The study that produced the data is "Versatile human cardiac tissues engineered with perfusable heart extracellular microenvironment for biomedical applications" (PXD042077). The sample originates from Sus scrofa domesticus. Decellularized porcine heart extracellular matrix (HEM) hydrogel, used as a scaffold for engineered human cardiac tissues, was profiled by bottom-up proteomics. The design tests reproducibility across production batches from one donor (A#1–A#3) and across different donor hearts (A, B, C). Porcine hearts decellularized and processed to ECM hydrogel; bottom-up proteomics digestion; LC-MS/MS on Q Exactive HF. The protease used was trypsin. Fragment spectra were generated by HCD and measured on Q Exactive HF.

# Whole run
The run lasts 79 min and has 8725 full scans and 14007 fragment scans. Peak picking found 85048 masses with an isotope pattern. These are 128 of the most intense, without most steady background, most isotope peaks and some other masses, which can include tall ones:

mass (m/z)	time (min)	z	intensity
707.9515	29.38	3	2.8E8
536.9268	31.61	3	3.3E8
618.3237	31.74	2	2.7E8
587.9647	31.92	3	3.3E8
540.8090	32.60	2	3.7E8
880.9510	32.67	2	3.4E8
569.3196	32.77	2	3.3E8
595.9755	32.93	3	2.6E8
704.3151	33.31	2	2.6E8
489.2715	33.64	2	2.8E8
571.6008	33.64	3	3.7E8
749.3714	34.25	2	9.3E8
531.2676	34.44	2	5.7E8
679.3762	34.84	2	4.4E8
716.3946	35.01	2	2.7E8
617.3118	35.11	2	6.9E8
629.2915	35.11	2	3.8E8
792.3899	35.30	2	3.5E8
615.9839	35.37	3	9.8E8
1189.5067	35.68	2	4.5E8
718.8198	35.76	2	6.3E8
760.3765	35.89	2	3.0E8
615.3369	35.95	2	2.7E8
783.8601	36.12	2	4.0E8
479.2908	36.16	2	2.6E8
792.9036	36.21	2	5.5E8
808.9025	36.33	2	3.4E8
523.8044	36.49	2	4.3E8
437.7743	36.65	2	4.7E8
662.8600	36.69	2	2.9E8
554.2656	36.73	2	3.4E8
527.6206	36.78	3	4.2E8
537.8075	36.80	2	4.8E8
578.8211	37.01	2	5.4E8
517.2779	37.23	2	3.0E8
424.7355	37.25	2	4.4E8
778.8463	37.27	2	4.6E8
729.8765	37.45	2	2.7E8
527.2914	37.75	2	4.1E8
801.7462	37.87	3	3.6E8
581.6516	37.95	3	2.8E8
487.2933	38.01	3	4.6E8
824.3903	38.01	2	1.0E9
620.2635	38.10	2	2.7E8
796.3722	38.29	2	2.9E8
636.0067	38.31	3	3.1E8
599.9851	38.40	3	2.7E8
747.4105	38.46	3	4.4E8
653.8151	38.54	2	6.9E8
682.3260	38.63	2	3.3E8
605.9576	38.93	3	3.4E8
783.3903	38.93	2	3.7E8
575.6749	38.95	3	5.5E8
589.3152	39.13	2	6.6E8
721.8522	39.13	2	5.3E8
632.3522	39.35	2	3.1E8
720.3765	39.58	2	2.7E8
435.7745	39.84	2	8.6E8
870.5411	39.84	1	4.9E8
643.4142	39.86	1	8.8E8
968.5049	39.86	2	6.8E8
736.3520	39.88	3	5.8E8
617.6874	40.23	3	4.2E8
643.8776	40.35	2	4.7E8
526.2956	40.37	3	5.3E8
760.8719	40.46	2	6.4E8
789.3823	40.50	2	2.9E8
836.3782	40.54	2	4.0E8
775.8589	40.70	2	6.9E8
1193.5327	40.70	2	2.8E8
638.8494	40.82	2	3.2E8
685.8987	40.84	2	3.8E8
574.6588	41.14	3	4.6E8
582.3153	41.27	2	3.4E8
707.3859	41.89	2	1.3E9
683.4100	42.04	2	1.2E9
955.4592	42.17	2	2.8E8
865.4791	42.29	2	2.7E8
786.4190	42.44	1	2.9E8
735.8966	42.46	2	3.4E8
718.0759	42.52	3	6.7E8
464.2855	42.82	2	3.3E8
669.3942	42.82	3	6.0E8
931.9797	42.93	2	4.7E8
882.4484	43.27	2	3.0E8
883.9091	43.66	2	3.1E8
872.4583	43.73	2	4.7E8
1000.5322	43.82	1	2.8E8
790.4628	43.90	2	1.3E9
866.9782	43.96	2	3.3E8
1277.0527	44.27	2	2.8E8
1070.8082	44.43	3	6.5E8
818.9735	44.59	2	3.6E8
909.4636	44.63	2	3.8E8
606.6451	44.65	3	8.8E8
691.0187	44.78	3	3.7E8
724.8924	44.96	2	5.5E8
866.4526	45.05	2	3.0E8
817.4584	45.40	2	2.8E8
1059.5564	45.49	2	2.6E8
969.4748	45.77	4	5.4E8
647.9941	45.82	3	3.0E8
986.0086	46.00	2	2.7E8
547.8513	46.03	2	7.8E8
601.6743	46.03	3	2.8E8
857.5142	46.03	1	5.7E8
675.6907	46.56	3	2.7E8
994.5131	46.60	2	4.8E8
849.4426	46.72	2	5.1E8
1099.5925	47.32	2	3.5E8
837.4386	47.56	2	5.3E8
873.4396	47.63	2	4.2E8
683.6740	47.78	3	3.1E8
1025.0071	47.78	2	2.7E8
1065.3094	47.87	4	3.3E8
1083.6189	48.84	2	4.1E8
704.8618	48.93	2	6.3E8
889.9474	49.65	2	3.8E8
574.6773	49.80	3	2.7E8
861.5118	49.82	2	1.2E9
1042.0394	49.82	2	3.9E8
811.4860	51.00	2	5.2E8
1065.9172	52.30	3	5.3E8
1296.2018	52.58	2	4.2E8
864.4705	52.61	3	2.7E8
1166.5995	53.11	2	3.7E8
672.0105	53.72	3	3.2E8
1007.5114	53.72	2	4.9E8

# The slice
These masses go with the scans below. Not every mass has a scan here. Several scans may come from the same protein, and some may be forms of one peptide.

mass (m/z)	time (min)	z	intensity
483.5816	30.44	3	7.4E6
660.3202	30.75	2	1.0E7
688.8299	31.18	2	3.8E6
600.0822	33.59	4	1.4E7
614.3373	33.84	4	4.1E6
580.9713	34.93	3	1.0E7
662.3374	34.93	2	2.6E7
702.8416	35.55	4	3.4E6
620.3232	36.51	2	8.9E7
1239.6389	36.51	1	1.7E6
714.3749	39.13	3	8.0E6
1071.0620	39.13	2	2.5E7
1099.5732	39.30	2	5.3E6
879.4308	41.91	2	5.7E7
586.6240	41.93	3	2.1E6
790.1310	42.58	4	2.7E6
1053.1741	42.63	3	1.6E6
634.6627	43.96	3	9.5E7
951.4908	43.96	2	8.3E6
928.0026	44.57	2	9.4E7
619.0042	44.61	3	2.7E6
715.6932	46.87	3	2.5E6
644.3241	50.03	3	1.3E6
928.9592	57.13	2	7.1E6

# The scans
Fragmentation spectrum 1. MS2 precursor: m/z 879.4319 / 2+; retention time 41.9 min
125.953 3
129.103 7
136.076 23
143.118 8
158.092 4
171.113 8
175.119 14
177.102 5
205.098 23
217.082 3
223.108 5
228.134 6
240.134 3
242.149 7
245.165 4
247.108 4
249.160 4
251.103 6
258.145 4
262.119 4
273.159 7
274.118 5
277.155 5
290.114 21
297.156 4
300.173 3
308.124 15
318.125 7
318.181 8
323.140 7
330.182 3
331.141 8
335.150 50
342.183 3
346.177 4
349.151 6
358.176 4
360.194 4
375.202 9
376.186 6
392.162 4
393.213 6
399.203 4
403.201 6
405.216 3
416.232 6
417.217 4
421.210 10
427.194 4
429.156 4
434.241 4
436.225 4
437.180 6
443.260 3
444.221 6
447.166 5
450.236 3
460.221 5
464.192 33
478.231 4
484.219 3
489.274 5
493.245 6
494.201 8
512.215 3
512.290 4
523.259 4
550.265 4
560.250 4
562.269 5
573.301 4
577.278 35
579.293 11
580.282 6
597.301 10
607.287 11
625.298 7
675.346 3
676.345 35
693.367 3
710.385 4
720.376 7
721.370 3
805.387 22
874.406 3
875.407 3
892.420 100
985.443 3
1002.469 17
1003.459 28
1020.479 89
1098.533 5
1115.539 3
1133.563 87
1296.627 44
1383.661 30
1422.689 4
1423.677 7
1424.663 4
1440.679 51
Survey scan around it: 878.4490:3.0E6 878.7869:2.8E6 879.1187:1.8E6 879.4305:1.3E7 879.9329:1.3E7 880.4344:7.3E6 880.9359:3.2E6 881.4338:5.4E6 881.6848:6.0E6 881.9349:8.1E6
Leading candidate: FGIGSYLQSEVIEC(cam)R
Confidence: 0.99
From: Titin (A0A8D0P1X1)
Assigned peaks: imm. Y = 136.08, internal GI-CO = 143.12, y1-NH3 = 158.09, internal GI = 171.11, y1 = 175.12, a2 = 177.10, b2 = 205.10, internal SE = 217.08, internal SY-CO = 223.11, internal GIG = 228.13, internal IGS-H2O = 240.13, internal LQ = 242.15, internal YL-CO = 249.16, internal SY = 251.10, internal IGS = 258.15, internal YL = 277.16, internal GSY-H2O = 290.11, b3-H2O = 300.17, internal GSY = 308.12, y2-NH3 = 318.13, b3 = 318.18, y2 = 335.15, b4 = 375.20, internal YLQ = 405.22, internal IGSY = 421.21, b5-H2O = 444.22, y3-NH3 = 447.17, y3 = 464.19, y4-NH3 = 560.25, y4 = 577.28, a6 = 597.30, b6-H2O = 607.29, b6 = 625.30, y5 = 676.35, b7-H2O = 720.38, y6 = 805.39, y7-H2O = 874.41, y7-H2O iso1 = 875.41, y7 = 892.42, y8-H2O = 1002.47, y8-NH3 = 1003.46, y8 = 1020.48, y9 = 1133.56, y10 = 1296.63, y11 = 1383.66, y12 = 1440.68

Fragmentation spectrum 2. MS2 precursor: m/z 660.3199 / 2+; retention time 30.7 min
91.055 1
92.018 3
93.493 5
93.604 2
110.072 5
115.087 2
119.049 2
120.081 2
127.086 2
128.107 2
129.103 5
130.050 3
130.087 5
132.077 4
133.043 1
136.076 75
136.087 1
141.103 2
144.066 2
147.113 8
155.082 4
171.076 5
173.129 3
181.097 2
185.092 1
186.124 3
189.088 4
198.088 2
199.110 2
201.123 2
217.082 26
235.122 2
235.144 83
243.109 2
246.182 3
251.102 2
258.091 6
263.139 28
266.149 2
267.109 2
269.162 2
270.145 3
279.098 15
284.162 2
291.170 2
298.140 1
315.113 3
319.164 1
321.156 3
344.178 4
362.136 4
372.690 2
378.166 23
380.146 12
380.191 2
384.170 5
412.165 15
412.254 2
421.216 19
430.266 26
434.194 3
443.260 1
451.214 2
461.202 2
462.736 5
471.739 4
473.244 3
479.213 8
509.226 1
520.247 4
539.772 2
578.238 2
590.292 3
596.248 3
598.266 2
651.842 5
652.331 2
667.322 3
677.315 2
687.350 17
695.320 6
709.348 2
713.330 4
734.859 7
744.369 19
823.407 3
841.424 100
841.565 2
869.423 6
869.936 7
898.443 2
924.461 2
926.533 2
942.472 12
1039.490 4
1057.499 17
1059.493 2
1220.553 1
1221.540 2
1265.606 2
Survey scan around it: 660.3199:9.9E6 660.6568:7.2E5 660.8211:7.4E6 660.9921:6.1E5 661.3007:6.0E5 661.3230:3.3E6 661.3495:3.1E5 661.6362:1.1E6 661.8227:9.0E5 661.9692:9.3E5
Leading candidate: VYDTPGPC(cam)PSVK
Confidence: 0.99
From: Titin (A0A8D0P1X1)
Assigned peaks: internal PG-CO = 127.09, y1-H2O = 129.10, y1-NH3 = 130.09, imm. C(cam) = 133.04, imm. Y = 136.08, y1 = 147.11, internal PG = 155.08, internal TP-H2O = 181.10, internal PS = 185.09, internal DT-CO = 189.09, internal TP = 199.11, internal DT = 217.08, a2 = 235.14, y2 = 246.18, internal YD-CO = 251.10, internal PC(cam) = 258.09, b2 = 263.14, internal PSV-H2O = 266.15, internal YD = 279.10, internal PSV = 284.16, internal GPC(cam) = 315.11, y6²⁺ = 344.18, internal YDT-H2O = 362.14, y7²⁺ = 372.69, b3 = 378.17, internal YDT = 380.15, internal PGPC(cam) = 412.17, y4-H2O = 412.25, y8²⁺ = 421.22, y4 = 430.27, b4-H2O = 461.20, y9-H2O²⁺ = 462.74, y9²⁺ = 471.74, b4 = 479.21, y10-H2O²⁺ = 520.25, y5 = 590.29, internal PGPC(cam)PS = 596.25, y6 = 687.35, y7 = 744.37, y8-H2O = 823.41, y8 = 841.42, y9-H2O = 924.46, y9 = 942.47, y10-H2O = 1039.49, y10 = 1057.50, y11 = 1220.55

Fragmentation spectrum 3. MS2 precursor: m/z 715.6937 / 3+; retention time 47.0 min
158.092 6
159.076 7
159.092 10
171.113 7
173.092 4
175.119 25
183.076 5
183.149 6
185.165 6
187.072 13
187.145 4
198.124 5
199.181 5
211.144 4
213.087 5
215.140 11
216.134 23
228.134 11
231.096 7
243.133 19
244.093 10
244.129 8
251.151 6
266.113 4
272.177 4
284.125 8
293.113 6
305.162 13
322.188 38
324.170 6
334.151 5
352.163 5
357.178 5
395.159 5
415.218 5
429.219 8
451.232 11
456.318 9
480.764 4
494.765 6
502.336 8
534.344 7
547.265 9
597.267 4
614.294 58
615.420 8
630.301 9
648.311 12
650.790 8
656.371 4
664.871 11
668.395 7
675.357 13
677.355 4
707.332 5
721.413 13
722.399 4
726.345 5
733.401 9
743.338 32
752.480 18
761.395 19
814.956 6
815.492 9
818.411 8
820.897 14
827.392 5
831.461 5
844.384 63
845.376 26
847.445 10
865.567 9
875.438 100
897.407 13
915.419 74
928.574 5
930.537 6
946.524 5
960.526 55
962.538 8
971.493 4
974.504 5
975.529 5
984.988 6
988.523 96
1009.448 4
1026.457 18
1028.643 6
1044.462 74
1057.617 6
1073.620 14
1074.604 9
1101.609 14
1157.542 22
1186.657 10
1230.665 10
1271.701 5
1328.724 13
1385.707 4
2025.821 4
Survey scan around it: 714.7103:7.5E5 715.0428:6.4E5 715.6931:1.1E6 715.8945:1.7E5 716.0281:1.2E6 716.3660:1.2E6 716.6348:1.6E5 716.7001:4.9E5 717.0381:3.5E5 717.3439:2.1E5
Leading candidate: DRQFTIGGLLEATEYEFR
Confidence: 0.99
From: Titin (A0A8D0P1X1)
Assigned peaks: y1-NH3 = 158.09, internal IG = 171.11, internal AT = 173.09, y1 = 175.12, internal TI-CO = 187.15, internal TE-H2O = 213.09, internal TI = 215.14, internal IGG = 228.13, internal TE = 231.10, internal LE = 243.13, internal EY = 293.11, y2-NH3 = 305.16, y2 = 322.19, internal LEAT = 415.22, b8-H2O²⁺ = 429.22, y3 = 451.23, b9²⁺ = 494.77, b4 = 547.27, y4-NH3 = 597.27, y4 = 614.29, b5-H2O = 630.30, b5 = 648.31, y17³⁺ = 677.36, a6 = 733.40, y5 = 743.34, b6 = 761.40, b7 = 818.41, y6 = 844.38, a8 = 847.45, b8 = 875.44, y7-H2O = 897.41, y7 = 915.42, a9 = 960.53, b9-NH3 = 971.49, b9 = 988.52, y8-H2O = 1026.46, y8 = 1044.46, b10 = 1101.61, y9 = 1157.54, b13-NH3 = 1385.71

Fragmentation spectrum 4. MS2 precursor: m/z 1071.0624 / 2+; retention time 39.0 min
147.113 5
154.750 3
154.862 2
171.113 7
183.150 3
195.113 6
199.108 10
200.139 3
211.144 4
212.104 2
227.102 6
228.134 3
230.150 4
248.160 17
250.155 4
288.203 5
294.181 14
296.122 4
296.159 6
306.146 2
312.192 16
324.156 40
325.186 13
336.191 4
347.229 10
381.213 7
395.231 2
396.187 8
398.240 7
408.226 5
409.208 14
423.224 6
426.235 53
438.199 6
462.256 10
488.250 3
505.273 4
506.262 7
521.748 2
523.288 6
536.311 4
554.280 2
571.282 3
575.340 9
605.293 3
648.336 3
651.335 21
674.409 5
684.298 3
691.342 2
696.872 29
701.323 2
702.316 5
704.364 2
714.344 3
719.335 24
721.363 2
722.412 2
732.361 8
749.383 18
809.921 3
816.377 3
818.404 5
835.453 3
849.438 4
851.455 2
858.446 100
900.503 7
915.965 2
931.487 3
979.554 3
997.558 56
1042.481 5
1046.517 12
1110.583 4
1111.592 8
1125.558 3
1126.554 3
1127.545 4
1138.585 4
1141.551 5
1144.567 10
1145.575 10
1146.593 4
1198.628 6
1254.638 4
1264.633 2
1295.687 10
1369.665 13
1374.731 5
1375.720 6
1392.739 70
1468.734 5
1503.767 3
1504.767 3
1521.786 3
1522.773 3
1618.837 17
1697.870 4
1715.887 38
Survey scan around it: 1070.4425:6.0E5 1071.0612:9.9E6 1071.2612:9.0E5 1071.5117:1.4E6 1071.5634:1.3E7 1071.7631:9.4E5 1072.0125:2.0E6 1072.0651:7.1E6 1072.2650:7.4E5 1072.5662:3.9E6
Leading candidate: TPLNPPEPPSNPPEVLDVTK
Confidence: 0.99
From: Titin (A0A8D0P1X1)
Assigned peaks: y1 = 147.11, a2 = 171.11, internal PL-CO = 183.15, internal PP = 195.11, b2 = 199.11, internal LN-CO = 200.14, internal PL = 211.14, internal NP = 212.10, internal PE = 227.10, internal LN = 228.13, y2-H2O = 230.15, y2 = 248.16, b3-H2O = 294.18, internal PPE-H2O = 306.15, b3 = 312.19, internal PPE = 324.16, internal PLN = 325.19, y3 = 347.23, internal PPSN = 396.19, a4 = 398.24, b4-H2O = 408.23, b4-NH3 = 409.21, internal PPEV = 423.22, b4 = 426.24, internal NPPE = 438.20, y4 = 462.26, b5-H2O = 505.27, b5-NH3 = 506.26, b5 = 523.29, internal PPEVL = 536.31, internal PEVLD = 554.28, y5 = 575.34, internal PPEPPS = 605.29, internal PLNPPE = 648.34, internal PPEVLD = 651.34, y6 = 674.41, y13²⁺ = 696.87, b7-NH3 = 732.36, b7 = 749.38, y15²⁺ = 809.92, y16-H2O²⁺ = 849.44, y16²⁺ = 858.45, y8 = 900.50, y9-H2O = 979.55, y9 = 997.56, y10 = 1111.59, b11-H2O = 1126.55, b11-NH3 = 1127.55, b11 = 1144.57, b11 iso1 = 1145.58, y11 = 1198.63, y12 = 1295.69, y13-H2O = 1374.73, y13-NH3 = 1375.72, y13 = 1392.74, y14-H2O = 1503.77, y14-NH3 = 1504.77, y14 = 1521.79, y15 = 1618.84, y16-H2O = 1697.87, y16 = 1715.89

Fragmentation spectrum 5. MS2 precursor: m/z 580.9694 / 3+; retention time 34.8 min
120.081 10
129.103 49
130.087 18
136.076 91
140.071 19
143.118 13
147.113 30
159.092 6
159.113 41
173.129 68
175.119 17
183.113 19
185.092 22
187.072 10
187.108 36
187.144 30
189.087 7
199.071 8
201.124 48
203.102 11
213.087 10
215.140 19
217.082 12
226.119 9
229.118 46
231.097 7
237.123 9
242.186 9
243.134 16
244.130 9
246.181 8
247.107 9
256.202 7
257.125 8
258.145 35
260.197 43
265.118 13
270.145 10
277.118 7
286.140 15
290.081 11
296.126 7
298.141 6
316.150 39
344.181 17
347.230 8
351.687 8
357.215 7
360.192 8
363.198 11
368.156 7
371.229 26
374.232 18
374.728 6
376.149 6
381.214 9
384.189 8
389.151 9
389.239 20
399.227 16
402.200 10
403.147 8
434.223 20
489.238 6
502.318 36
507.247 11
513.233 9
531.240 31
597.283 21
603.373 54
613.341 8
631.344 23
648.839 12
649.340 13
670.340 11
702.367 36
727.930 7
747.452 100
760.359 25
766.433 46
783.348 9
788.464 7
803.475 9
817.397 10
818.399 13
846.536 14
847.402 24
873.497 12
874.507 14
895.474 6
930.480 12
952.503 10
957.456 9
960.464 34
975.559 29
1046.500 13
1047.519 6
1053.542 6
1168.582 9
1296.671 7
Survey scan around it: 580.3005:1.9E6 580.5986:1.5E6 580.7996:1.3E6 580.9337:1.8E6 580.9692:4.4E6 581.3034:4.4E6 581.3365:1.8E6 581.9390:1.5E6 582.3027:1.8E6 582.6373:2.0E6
Leading candidate: ETTIKDTGEYTLELK
Confidence: 0.99
From: Titin (A0A8D0P1X1)
Assigned peaks: y1-H2O = 129.10, y1-NH3 = 130.09, imm. Y = 136.08, y1 = 147.11, a2 = 203.10, b2-H2O = 213.09, b2 = 231.10, y2-H2O = 242.19, y2 = 260.20, internal TLE = 344.18, internal IKD = 357.22, y3-H2O = 371.23, y3 = 389.24, internal KDTG = 402.20, internal DTGE = 403.15, y4 = 502.32, internal EYTL = 507.25, y5 = 603.37, y11²⁺ = 648.84, y11²⁺ iso1 = 649.34, b6-H2O = 670.34, y6 = 766.43, y7 = 895.47, y8 = 952.50, b9-H2O = 957.46, y9 = 1053.54, y10 = 1168.58, y11 = 1296.67
Probably co-isolated: IDIDPEETVK (2+), giving b2 = 229.12, y2 = 246.18, y3 = 347.23, y6 = 702.37, y7 = 817.40, y8 = 930.48

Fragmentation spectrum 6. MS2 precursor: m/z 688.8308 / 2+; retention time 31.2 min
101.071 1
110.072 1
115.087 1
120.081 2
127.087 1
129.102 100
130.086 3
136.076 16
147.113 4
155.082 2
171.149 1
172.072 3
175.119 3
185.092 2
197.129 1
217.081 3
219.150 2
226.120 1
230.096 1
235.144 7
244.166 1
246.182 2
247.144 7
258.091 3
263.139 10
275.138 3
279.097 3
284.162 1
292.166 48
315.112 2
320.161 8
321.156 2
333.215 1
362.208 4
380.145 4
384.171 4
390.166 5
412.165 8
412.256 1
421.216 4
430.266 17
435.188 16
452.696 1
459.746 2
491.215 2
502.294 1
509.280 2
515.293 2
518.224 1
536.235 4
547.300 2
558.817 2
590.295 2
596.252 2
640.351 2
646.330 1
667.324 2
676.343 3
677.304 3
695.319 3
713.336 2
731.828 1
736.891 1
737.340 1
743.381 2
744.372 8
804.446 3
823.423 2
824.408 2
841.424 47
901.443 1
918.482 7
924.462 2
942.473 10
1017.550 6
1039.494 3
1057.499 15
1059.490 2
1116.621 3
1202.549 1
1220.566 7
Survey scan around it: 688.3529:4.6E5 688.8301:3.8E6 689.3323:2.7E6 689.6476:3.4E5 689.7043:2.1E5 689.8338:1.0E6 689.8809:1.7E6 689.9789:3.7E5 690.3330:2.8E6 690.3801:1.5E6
Compared with scan 2, this peptide measures about 57.02 Da heavier. The peaks in common include that scan's y4, y5, y7, y8, y8²⁺, y9, y10 and y11. Shifted by that mass: that scan's b2 to 320.16, b3 to 435.19, b4 to 536.24.
Leading candidate: (cam)-VYDTPGPC(cam)PSVK
Confidence: 0.85
Next best: something else 0.15
From: Titin (A0A8D0P1X1)
Assigned peaks: internal PG-CO = 127.09, a1 = 129.10, y1-NH3 = 130.09, imm. Y = 136.08, y1 = 147.11, internal PG = 155.08, internal PS = 185.09, internal DT = 217.08, internal PC(cam)-CO = 230.10, y2 = 246.18, internal PC(cam) = 258.09, internal YD = 279.10, internal PSV = 284.16, a2 = 292.17, internal GPC(cam) = 315.11, b2 = 320.16, y3 = 333.22, internal YDT = 380.15, internal PGPC(cam) = 412.17, y4-H2O = 412.26, y8²⁺ = 421.22, y4 = 430.27, b3 = 435.19, b4-H2O = 518.22, b4 = 536.24, y5 = 590.30, internal PGPC(cam)PS = 596.25, y7 = 744.37, y8 = 841.42, y9-H2O = 924.46, y9 = 942.47, y10-H2O = 1039.49, y10 = 1057.50, y11-H2O = 1202.55, y11 = 1220.57

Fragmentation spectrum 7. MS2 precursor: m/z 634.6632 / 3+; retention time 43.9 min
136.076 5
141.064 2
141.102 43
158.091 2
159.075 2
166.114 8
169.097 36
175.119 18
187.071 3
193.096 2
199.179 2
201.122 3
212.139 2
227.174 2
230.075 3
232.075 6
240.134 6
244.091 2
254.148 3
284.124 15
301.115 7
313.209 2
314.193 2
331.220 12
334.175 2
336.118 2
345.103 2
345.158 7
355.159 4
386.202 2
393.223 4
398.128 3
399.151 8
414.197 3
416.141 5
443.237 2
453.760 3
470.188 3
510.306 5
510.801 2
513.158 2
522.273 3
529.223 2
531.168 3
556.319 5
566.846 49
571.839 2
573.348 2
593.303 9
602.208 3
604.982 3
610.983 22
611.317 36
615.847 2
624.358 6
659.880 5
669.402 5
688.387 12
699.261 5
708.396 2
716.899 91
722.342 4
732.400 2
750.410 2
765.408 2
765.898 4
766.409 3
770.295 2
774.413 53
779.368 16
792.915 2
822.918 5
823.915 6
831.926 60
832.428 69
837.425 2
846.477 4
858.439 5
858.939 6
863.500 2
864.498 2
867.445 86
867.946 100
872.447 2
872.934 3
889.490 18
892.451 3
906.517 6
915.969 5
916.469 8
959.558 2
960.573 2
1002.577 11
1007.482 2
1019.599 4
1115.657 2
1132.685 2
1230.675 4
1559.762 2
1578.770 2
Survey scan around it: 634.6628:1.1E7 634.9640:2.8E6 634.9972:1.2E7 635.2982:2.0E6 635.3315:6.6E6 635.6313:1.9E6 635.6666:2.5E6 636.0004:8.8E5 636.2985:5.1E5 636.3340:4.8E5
Leading candidate: APADDGGADILGYILERR
Confidence: 0.99
From: Titin (A0A8D0P1X1)
Assigned peaks: imm. Y = 136.08, a2 = 141.10, y1-NH3 = 158.09, internal AD-CO = 159.08, y2²⁺ = 166.11, b2 = 169.10, y1 = 175.12, internal AD = 187.07, internal IL-CO = 199.18, a3 = 212.14, internal IL = 227.17, internal DGG = 230.08, b3 = 240.13, internal GAD = 244.09, internal PAD = 284.12, internal DGGA = 301.12, y2-H2O = 313.21, y2-NH3 = 314.19, y2 = 331.22, internal LGY = 334.18, internal DDGG = 345.10, b4 = 355.16, internal PADD = 399.15, y3-NH3 = 443.24, y7²⁺ = 453.76, b5 = 470.19, y8²⁺ = 510.31, y4-NH3 = 556.32, y9²⁺ = 566.85, y4 = 573.35, y17³⁺ = 610.98, y17³⁺ iso1 = 611.32, y10-NH3²⁺ = 615.85, y10²⁺ = 624.36, y11²⁺ = 659.88, y5-NH3 = 669.40, y12²⁺ = 688.39, y13²⁺ = 716.90, y14-H2O²⁺ = 765.41, y14-NH3²⁺ = 765.90, b9 = 770.30, y14²⁺ = 774.41, y15-H2O²⁺ = 822.92, y15²⁺ = 831.93, y15²⁺ iso1 = 832.43, y16-H2O²⁺ = 858.44, y16-NH3²⁺ = 858.94, y16²⁺ = 867.45, y16²⁺ iso1 = 867.95, y7-NH3 = 889.49, y7 = 906.52, y17²⁺ = 915.97, y17²⁺ iso1 = 916.47, y8-NH3 = 1002.58, y8 = 1019.60, y9-NH3 = 1115.66, y9 = 1132.69, y10-NH3 = 1230.68

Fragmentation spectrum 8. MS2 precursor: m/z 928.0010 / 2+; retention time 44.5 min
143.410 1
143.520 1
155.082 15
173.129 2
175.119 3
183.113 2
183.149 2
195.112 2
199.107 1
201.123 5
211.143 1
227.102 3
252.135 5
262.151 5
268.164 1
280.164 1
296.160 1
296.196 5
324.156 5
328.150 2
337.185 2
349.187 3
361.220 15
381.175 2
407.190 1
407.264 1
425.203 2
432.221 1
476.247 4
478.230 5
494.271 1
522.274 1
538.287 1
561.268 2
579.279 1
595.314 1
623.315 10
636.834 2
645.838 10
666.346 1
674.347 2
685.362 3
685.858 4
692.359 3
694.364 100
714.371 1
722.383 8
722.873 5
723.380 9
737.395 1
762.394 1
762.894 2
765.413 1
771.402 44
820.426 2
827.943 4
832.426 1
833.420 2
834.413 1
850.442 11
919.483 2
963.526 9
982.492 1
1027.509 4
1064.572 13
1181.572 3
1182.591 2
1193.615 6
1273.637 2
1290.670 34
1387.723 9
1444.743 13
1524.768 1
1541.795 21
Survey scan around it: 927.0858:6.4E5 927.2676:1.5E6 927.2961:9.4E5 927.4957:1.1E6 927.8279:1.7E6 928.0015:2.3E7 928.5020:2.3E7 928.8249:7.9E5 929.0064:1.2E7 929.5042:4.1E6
Leading candidate: ISIPGPPETLQVFDVSR
Confidence: 0.99
From: Titin (A0A8D0P1X1)
Assigned peaks: internal PG = 155.08, a2 = 173.13, y1 = 175.12, b2-H2O = 183.11, internal IP-CO = 183.15, internal PP = 195.11, internal PE-CO = 199.11, b2 = 201.12, internal IP = 211.14, internal PE = 227.10, internal PGP = 252.14, y2 = 262.15, internal IPG = 268.16, b3-H2O = 296.20, internal PPE = 324.16, internal PET = 328.15, internal PGPP = 349.19, y3 = 361.22, internal GPPE = 381.18, internal PPET = 425.20, y4 = 476.25, internal PGPPE = 478.23, internal PPETL = 538.29, internal PGPPET = 579.28, y5 = 623.32, y11-H2O²⁺ = 636.83, y11²⁺ = 645.84, internal PPETLQ = 666.35, y12-H2O²⁺ = 685.36, y12-H2O²⁺ iso1 = 685.86, y12²⁺ = 694.36, y6 = 722.38, y13²⁺ = 722.87, y13²⁺ iso1 = 723.38, y14-H2O²⁺ = 762.39, y14-NH3²⁺ = 762.89, y14²⁺ = 771.40, y15²⁺ = 827.94, y7-H2O = 832.43, y7-NH3 = 833.42, y7 = 850.44, prec-NH3²⁺ = 919.48, y8 = 963.53, y9 = 1064.57, y10 = 1193.62, y11-NH3 = 1273.64, y11 = 1290.67, y12 = 1387.72, y13 = 1444.74, y14-NH3 = 1524.77, y14 = 1541.80

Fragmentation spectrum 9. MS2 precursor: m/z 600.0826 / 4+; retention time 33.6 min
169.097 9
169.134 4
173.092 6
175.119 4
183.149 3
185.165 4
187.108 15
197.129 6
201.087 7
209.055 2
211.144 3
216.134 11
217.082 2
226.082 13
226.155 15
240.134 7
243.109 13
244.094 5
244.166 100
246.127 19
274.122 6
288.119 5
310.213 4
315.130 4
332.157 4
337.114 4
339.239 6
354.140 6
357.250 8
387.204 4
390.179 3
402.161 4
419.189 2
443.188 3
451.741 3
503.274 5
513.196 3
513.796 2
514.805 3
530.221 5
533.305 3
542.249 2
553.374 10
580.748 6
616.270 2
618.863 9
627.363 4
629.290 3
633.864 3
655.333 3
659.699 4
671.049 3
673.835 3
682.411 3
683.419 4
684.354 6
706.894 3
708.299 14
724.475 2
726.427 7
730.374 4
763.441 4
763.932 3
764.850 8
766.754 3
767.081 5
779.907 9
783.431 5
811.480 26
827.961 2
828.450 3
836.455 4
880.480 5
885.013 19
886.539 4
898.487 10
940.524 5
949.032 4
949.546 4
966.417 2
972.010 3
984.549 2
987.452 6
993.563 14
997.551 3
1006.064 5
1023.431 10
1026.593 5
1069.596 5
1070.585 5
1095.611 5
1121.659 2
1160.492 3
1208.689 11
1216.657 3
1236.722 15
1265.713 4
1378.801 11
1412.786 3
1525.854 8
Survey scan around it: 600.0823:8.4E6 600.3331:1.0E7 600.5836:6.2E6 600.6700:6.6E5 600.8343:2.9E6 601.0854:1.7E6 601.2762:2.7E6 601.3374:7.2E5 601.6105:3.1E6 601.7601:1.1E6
Leading candidate: VSAENQFGISKPLKSEEPVIPK
Confidence: 0.99
From: Titin (A0A8D0P1X1)
Assigned peaks: b2-H2O = 169.10, internal PV-CO = 169.13, internal AE-CO = 173.09, internal PL-CO = 183.15, b2 = 187.11, internal PV = 197.13, internal AE = 201.09, internal PL = 211.14, internal SK = 216.13, internal SE = 217.08, internal EN-H2O = 226.08, y2-H2O = 226.16, b3-H2O = 240.13, internal NQ = 243.11, internal EN = 244.09, y2 = 244.17, internal SAE = 288.12, internal PVI = 310.21, internal AEN = 315.13, y3-H2O = 339.24, y3 = 357.25, internal NQF = 390.18, internal SAEN = 402.16, internal AENQ = 443.19, y9²⁺ = 513.80, y5 = 553.37, y11²⁺ = 618.86, b6 = 629.29, y18³⁺ = 671.05, y6 = 682.41, internal PLKSEE = 684.35, y13²⁺ = 726.43, y21³⁺ = 766.75, y15²⁺ = 811.48, y8-H2O = 880.48, y16²⁺ = 885.01, y8 = 898.49, y17-NH3²⁺ = 940.52, y18-NH3²⁺ = 997.55, y18²⁺ = 1006.06, y9 = 1026.59, y19²⁺ = 1070.59, y10-H2O = 1121.66, y11 = 1236.72

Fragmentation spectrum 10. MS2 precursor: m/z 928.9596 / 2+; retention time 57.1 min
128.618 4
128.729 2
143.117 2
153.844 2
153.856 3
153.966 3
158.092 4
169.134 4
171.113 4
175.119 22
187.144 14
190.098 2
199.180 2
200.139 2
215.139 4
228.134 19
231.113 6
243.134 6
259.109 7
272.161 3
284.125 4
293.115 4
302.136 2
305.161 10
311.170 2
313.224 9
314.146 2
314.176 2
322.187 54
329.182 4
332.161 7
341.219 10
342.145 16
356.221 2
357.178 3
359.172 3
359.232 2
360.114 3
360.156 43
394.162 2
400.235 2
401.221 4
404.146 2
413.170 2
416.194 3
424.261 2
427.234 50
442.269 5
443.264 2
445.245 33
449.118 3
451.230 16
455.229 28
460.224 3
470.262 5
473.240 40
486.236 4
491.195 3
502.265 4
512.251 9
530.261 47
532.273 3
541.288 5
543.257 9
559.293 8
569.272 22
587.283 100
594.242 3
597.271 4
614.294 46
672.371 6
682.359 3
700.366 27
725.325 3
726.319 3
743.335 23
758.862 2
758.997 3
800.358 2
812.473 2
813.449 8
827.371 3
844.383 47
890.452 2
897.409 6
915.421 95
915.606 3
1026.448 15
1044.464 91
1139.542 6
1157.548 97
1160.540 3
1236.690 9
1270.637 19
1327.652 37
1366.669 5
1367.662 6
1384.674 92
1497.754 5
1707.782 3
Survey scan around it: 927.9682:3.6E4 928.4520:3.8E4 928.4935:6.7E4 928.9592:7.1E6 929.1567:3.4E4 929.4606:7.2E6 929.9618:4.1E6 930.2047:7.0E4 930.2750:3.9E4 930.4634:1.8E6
Compared with scan 3, the neutral mass is about 288.15 Da lighter. The peaks in common include scan 3's y2, y3, y4, y5, y6, y7, y8 and y9. Moved by the same mass: scan 3's b4 to 259.11 (b2 here), b5 to 360.16 (b3 here), b6 to 473.24 (b4 here), b7 to 530.26 (b5 here), b8 to 587.28 (b6 here).
Leading candidate: (pyro)-QFTIGGLLEATEYEFR
Confidence: 0.99
From: Titin (A0A8D0P1X1)
Assigned peaks: internal IG-CO = 143.12, y1-NH3 = 158.09, internal IG = 171.11, y1 = 175.12, internal TI-CO = 187.14, internal TI = 215.14, internal IGG = 228.13, a2 = 231.11, internal LE = 243.13, b2 = 259.11, internal TIG = 272.16, internal EAT-H2O = 284.13, internal EY = 293.12, internal EAT = 302.14, y2-NH3 = 305.16, y2 = 322.19, internal TIGG = 329.18, a3 = 332.16, internal IGGL = 341.22, b3-H2O = 342.15, b3 = 360.16, internal TEY = 394.16, a4 = 445.25, y3 = 451.23, b4-H2O = 455.23, b4 = 473.24, a5 = 502.27, b5-H2O = 512.25, b5 = 530.26, b6-H2O = 569.27, b6 = 587.28, y4-NH3 = 597.27, y4 = 614.29, a7 = 672.37, b7-H2O = 682.36, b7 = 700.37, y5-H2O = 725.33, y5 = 743.34, b8 = 813.45, y6 = 844.38, y7-H2O = 897.41, y7 = 915.42, y8-H2O = 1026.45, y8 = 1044.46, y9-H2O = 1139.54, y9 = 1157.55, y10 = 1270.64, y11 = 1327.65, y12-H2O = 1366.67, y12-H2O iso1 = 1367.66, y12 = 1384.67, y13 = 1497.75

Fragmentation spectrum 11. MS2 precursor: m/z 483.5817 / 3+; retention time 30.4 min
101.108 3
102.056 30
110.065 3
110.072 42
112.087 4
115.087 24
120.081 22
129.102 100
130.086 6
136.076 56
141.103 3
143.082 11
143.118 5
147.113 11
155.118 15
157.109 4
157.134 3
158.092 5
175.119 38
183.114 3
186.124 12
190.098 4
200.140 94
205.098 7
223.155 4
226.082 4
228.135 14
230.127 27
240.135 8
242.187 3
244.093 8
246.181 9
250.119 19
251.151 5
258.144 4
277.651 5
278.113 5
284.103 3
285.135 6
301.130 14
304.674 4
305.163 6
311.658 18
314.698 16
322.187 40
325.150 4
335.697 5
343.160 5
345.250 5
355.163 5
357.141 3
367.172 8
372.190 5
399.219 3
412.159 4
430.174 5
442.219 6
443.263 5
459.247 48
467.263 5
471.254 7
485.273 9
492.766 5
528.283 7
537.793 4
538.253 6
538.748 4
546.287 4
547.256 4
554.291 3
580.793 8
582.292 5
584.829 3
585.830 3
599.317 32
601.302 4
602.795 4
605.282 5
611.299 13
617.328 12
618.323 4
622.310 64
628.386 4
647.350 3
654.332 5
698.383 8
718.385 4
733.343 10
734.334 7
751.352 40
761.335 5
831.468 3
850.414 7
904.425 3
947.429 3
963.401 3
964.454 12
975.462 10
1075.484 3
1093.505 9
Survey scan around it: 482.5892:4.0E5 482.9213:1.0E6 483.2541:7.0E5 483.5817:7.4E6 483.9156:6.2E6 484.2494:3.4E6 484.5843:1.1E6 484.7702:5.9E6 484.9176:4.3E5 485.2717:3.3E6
Leading candidate: (cam)-GLKENVEYHFR
Confidence: 0.75
Next best: something else 0.25
From: Titin (A0A8D0P1X1), if the peptide is right
Assigned peaks: imm. K = 101.11, imm. E = 102.06, imm. H = 110.07, imm. R-NH3 = 112.09, imm. F = 120.08, imm. Y = 136.08, y1-H2O = 157.11, y1-NH3 = 158.09, y1 = 175.12, a2 = 200.14, internal EN-H2O = 226.08, b2 = 228.14, y3²⁺ = 230.13, internal KE-H2O = 240.14, internal LK = 242.19, internal EN = 244.09, internal KE = 258.14, internal HF = 285.14, internal YH = 301.13, y2-NH3 = 305.16, y4²⁺ = 311.66, y2 = 322.19, internal ENV-H2O = 325.15, internal ENV = 343.16, y5-H2O²⁺ = 367.17, internal KEN = 372.19, internal EYH-H2O = 412.16, internal EYH = 430.17, y3-NH3 = 442.22, y3 = 459.25, b4-H2O = 467.26, internal KENV = 471.25, b4 = 485.27, y8-H2O²⁺ = 538.25, y8-NH3²⁺ = 538.75, y8²⁺ = 547.26, b5-NH3 = 582.29, b5 = 599.32, y9-NH3²⁺ = 602.80, y4-NH3 = 605.28, y9²⁺ = 611.30, y4 = 622.31, b6 = 698.38, y5-H2O = 733.34, y5 = 751.35, y6 = 850.41, y7-NH3 = 947.43, y8 = 1093.51

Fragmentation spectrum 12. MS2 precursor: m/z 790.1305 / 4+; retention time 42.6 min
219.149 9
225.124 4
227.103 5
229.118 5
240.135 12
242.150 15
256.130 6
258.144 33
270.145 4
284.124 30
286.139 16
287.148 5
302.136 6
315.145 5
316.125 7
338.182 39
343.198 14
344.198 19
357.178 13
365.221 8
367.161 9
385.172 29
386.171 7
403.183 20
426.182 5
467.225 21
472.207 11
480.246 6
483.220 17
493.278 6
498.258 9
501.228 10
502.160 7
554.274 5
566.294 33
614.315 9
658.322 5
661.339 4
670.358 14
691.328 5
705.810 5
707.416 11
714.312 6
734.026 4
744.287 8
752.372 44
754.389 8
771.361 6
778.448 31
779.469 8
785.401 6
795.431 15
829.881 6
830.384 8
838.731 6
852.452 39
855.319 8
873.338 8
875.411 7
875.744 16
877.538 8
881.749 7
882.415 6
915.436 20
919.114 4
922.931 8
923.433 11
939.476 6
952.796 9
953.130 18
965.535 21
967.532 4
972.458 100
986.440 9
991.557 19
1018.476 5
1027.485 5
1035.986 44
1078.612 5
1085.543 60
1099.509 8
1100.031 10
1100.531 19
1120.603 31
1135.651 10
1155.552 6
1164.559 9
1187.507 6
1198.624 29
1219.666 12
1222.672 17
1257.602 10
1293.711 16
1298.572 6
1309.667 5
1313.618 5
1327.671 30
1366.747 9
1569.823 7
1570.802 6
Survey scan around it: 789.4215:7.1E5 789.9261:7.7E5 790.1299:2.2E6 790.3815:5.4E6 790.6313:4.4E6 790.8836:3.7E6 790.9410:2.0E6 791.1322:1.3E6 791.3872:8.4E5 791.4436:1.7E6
Leading candidate: DSVTLQWEKPEC(cam)DGGKEILGYWVEYR
Confidence: 0.99
From: Titin (A0A8D0P1X1)
Assigned peaks: internal PE = 227.10, internal VE = 229.12, internal EK-H2O = 240.14, internal LQ = 242.15, internal EK = 258.14, b3-H2O = 284.12, internal QW-CO = 287.15, b3 = 302.14, internal QW = 315.15, y2 = 338.18, internal TLQ = 343.20, b4-H2O = 385.17, b4 = 403.18, y3 = 467.23, b5-H2O = 498.26, internal PEC(cam)D = 502.16, y4 = 566.29, y5 = 752.37, y13²⁺ = 785.40, y20³⁺ = 838.73, y6 = 915.44, y22³⁺ = 919.11, y15²⁺ = 922.93, y15²⁺ iso1 = 923.43, y23³⁺ = 952.80, y23³⁺ iso1 = 953.13, y7 = 972.46, y17²⁺ = 1035.99, y8 = 1085.54, y18²⁺ = 1100.03, y18²⁺ iso1 = 1100.53, y19-H2O²⁺ = 1155.55, y19²⁺ = 1164.56, y9 = 1198.62, y20²⁺ = 1257.60, y10-H2O = 1309.67, y10 = 1327.67, y13 = 1569.82
Probably co-isolated: ITFVENVATLQFAK (2+), giving y3 = 365.22, y4 = 493.28, y7 = 778.45, y9 = 991.56, y10 = 1120.60, y11 = 1219.67, y12 = 1366.75

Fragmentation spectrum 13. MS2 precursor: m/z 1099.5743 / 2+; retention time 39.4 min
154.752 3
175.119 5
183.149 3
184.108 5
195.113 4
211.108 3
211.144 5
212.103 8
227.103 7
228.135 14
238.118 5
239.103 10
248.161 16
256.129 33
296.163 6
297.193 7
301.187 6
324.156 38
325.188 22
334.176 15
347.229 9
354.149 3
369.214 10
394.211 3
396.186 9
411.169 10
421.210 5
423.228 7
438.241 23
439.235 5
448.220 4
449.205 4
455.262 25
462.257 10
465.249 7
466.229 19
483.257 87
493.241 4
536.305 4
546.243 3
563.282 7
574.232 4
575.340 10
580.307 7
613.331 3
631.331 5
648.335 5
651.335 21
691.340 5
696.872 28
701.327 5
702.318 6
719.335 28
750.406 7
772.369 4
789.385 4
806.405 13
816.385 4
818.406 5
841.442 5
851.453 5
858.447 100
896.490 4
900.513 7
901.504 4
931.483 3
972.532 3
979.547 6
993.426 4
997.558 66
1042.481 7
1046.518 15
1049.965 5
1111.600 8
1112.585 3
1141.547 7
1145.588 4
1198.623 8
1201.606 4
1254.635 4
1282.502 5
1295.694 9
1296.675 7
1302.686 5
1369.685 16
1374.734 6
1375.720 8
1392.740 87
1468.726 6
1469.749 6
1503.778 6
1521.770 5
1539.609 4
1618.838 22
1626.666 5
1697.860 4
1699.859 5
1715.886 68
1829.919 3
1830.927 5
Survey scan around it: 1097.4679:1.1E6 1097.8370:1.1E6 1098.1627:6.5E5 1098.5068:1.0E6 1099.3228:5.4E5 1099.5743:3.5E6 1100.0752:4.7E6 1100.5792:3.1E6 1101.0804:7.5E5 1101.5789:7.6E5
Leading candidate: (cam)-TPLNPPEPPSNPPEVLDVTK
Confidence: 0.30
Next best: something else 0.70
From: Titin (A0A8D0P1X1), if the peptide is right
Assigned peaks: internal PL-CO = 183.15, internal NP-CO = 184.11, internal PP = 195.11, internal PL = 211.14, internal NP = 212.10, internal PE = 227.10, a2 = 228.14, b2-H2O = 238.12, y2 = 248.16, b2 = 256.13, internal PPE = 324.16, internal PLN = 325.19, y3 = 347.23, b3 = 369.21, internal PPSN = 396.19, internal PPEP = 421.21, a4 = 455.26, y4 = 462.26, b4-H2O = 465.25, b4-NH3 = 466.23, b4 = 483.26, internal PPSNP = 493.24, internal PPEVL = 536.31, b5-NH3 = 563.28, y5 = 575.34, b5 = 580.31, internal PLNPPE = 648.34, internal PPEVLD = 651.34, y13²⁺ = 696.87, b7-NH3 = 789.39, b7 = 806.41, y16²⁺ = 858.45, y9-H2O = 979.55, y9 = 997.56, y10 = 1111.60, y11 = 1198.62, y12 = 1295.69, y13-H2O = 1374.73, y13-NH3 = 1375.72, y13 = 1392.74, y14-H2O = 1503.78, y14 = 1521.77, y15 = 1618.84, y16 = 1715.89, y17 = 1829.92, y17 iso1 = 1830.93

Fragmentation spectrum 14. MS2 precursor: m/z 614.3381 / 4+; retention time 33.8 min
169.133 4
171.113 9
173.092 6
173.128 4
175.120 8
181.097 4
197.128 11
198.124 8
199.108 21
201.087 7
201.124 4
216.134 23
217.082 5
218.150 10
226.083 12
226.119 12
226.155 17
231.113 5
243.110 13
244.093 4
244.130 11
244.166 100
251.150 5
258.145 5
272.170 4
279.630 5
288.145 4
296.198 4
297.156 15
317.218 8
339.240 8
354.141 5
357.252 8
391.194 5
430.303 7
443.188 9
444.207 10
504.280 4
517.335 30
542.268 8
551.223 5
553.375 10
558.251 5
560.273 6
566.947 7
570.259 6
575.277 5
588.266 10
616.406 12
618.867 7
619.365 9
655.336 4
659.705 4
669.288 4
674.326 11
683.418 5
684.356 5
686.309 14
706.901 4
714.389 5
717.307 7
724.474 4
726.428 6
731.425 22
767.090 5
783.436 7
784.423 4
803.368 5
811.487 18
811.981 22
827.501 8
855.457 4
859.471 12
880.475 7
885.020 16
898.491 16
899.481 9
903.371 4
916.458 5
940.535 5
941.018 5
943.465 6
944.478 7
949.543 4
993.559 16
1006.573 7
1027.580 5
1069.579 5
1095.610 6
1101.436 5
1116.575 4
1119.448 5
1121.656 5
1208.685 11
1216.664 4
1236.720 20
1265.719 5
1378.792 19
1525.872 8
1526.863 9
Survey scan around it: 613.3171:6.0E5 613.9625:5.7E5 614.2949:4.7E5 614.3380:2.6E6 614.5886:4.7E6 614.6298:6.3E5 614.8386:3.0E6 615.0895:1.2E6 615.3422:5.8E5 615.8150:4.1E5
Against scan 9, the neutral mass is about 57.02 Da heavier. Shared peaks include that scan's y3, y5, y8, y11, y11²⁺, y13²⁺, y15²⁺ and y16²⁺. Shifted by that mass: scan 9's b2 to 244.13, b6 to 686.31.
Leading candidate: (cam)-VSAENQFGISKPLKSEEPVIPK
Confidence: 0.75
Next best: something else 0.25
From: Titin (A0A8D0P1X1), if the peptide is right
Assigned peaks: a2 = 216.13, b2-H2O = 226.12, y2-H2O = 226.16, b2 = 244.13, y2 = 244.17, internal GIS = 258.15, b3-H2O = 297.16, y3-H2O = 339.24, y3 = 357.25, internal AENQ = 443.19, b4 = 444.21, y5 = 553.38, b5 = 558.25, y11²⁺ = 618.87, y11²⁺ iso1 = 619.37, b6-NH3 = 669.29, internal PLKSEE = 684.36, b6 = 686.31, y13²⁺ = 726.43, y15²⁺ = 811.49, y15²⁺ iso1 = 811.98, y8-H2O = 880.48, y16²⁺ = 885.02, y8 = 898.49, y17-NH3²⁺ = 940.54, y10-H2O = 1121.66, y11 = 1236.72

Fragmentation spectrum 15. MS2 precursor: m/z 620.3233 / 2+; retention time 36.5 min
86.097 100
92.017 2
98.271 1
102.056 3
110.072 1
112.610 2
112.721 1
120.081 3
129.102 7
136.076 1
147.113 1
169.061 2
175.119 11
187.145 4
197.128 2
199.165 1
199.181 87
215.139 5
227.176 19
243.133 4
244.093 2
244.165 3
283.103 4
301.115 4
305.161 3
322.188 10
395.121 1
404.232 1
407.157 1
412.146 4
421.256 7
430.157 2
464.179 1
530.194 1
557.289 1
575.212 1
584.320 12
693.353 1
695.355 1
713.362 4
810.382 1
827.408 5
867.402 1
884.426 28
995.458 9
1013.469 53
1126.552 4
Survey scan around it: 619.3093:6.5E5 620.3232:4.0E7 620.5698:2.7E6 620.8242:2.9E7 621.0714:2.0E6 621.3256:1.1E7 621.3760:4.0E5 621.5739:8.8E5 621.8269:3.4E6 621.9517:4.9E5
Leading candidate: LIEGNEYVFR
Confidence: 0.99
From: Titin (A0A8D0P1X1)
Assigned peaks: imm. L/I = 86.10, imm. E = 102.06, imm. F = 120.08, imm. Y = 136.08, y1 = 175.12, a2 = 199.18, internal IE-CO = 215.14, b2 = 227.18, internal IE = 243.13, internal NE = 244.09, internal EGN-H2O = 283.10, internal EGN = 301.12, y2-NH3 = 305.16, y2 = 322.19, y3-NH3 = 404.23, internal NEY = 407.16, y3 = 421.26, internal EGNE = 430.16, internal GNEY = 464.18, y4 = 584.32, y5-H2O = 695.36, y5 = 713.36, y6-NH3 = 810.38, y6 = 827.41, y7-NH3 = 867.40, y7 = 884.43, y8-H2O = 995.46, y8 = 1013.47, y9 = 1126.55

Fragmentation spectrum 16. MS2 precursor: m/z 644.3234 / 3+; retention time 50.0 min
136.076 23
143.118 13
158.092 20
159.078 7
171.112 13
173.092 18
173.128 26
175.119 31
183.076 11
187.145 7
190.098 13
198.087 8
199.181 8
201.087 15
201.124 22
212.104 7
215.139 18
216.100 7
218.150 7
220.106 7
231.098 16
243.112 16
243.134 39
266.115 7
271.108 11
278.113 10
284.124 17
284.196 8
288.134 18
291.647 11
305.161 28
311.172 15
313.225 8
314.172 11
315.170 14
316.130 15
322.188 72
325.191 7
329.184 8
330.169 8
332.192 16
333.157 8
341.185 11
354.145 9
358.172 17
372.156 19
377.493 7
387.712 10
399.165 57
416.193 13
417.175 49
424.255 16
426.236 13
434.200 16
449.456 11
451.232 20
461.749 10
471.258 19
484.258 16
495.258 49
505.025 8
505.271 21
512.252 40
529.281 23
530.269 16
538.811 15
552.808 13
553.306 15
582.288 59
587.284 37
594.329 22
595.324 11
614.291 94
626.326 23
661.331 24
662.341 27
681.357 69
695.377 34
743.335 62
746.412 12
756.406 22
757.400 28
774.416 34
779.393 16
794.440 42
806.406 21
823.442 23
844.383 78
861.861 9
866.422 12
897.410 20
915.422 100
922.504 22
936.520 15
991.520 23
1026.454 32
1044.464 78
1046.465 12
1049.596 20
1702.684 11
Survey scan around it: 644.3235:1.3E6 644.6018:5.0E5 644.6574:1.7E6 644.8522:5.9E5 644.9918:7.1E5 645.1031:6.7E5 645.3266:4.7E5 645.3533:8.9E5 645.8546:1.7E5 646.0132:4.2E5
Compared with scan 10, this peptide measures about 74.04 Da heavier. Recurring here: scan 10's y1, y2, y3, y4, y5, y6, y7 and y8. Moved by the same mass: scan 10's b2 to 333.16, b3 to 434.20, b6 to 661.33, b7 to 774.42.
Leading candidate: (cam)-QFTIGGLLEATEYEFR
Confidence: 0.55
Next best: something else 0.45
From: Titin (A0A8D0P1X1), if the peptide is right
Assigned peaks: imm. Y = 136.08, internal IG-CO = 143.12, a1 = 158.09, internal IG = 171.11, internal AT = 173.09, y1 = 175.12, internal EA-H2O = 183.08, internal TI-CO = 187.15, internal EA = 201.09, internal TI = 215.14, internal TE = 231.10, internal LE = 243.13, internal GLL = 284.20, a2 = 305.16, internal LEA = 314.17, b2-NH3 = 316.13, y2 = 322.19, internal TIGG = 329.18, b2 = 333.16, b3-H2O = 416.19, b3-NH3 = 417.18, b3 = 434.20, y3 = 451.23, b4-H2O = 529.28, b5-NH3 = 587.28, y4 = 614.29, b6 = 661.33, y5 = 743.34, b7-H2O = 756.41, b7 = 774.42, y6 = 844.38, y7-H2O = 897.41, y7 = 915.42, y8-H2O = 1026.45, y8 = 1044.46

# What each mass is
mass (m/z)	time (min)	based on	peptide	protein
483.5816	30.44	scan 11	(cam)-GLKENVEYHFR (uncertain)	Titin (A0A8D0P1X1), if the peptide is right
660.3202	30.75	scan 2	VYDTPGPC(cam)PSVK	Titin (A0A8D0P1X1)
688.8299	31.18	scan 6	(cam)-VYDTPGPC(cam)PSVK	Titin (A0A8D0P1X1)
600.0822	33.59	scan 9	VSAENQFGISKPLKSEEPVIPK	Titin (A0A8D0P1X1)
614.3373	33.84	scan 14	(cam)-VSAENQFGISKPLKSEEPVIPK (uncertain)	Titin (A0A8D0P1X1), if the peptide is right
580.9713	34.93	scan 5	ETTIKDTGEYTLELK	Titin (A0A8D0P1X1)
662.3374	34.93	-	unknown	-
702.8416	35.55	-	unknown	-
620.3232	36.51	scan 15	LIEGNEYVFR	Titin (A0A8D0P1X1)
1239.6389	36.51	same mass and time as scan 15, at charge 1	LIEGNEYVFR	Titin (A0A8D0P1X1)
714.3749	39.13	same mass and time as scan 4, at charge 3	TPLNPPEPPSNPPEVLDVTK	Titin (A0A8D0P1X1)
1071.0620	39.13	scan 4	TPLNPPEPPSNPPEVLDVTK	Titin (A0A8D0P1X1)
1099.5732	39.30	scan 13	(cam)-TPLNPPEPPSNPPEVLDVTK (only a guess)	Titin (A0A8D0P1X1), if the peptide is right
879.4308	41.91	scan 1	FGIGSYLQSEVIEC(cam)R	Titin (A0A8D0P1X1)
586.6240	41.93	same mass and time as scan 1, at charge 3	FGIGSYLQSEVIEC(cam)R	Titin (A0A8D0P1X1)
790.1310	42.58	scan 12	DSVTLQWEKPEC(cam)DGGKEILGYWVEYR	Titin (A0A8D0P1X1)
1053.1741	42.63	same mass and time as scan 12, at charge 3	DSVTLQWEKPEC(cam)DGGKEILGYWVEYR	Titin (A0A8D0P1X1)
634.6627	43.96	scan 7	APADDGGADILGYILERR	Titin (A0A8D0P1X1)
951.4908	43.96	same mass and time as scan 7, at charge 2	APADDGGADILGYILERR	Titin (A0A8D0P1X1)
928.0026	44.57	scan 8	ISIPGPPETLQVFDVSR	Titin (A0A8D0P1X1)
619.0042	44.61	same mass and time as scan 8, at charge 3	ISIPGPPETLQVFDVSR	Titin (A0A8D0P1X1)
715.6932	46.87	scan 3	DRQFTIGGLLEATEYEFR	Titin (A0A8D0P1X1)
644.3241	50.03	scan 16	(cam)-QFTIGGLLEATEYEFR (uncertain)	Titin (A0A8D0P1X1), if the peptide is right
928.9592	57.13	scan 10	(pyro)-QFTIGGLLEATEYEFR	Titin (A0A8D0P1X1)

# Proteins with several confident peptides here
- Scans 1, 2, 3, 4, 5, 6, 7, 8, 9, 10, 12 and 15: 11 peptides of Titin (A0A8D0P1X1). These scans cover residues 23142-23153, 23408-23422, 23504-23513, 23520-23534, 23537-23553, 23859-23876, 23910-23951, 24053-24078 and 24095-24112 of its 27034 residues. Scans 11, 13, 14 and 16 may belong here too.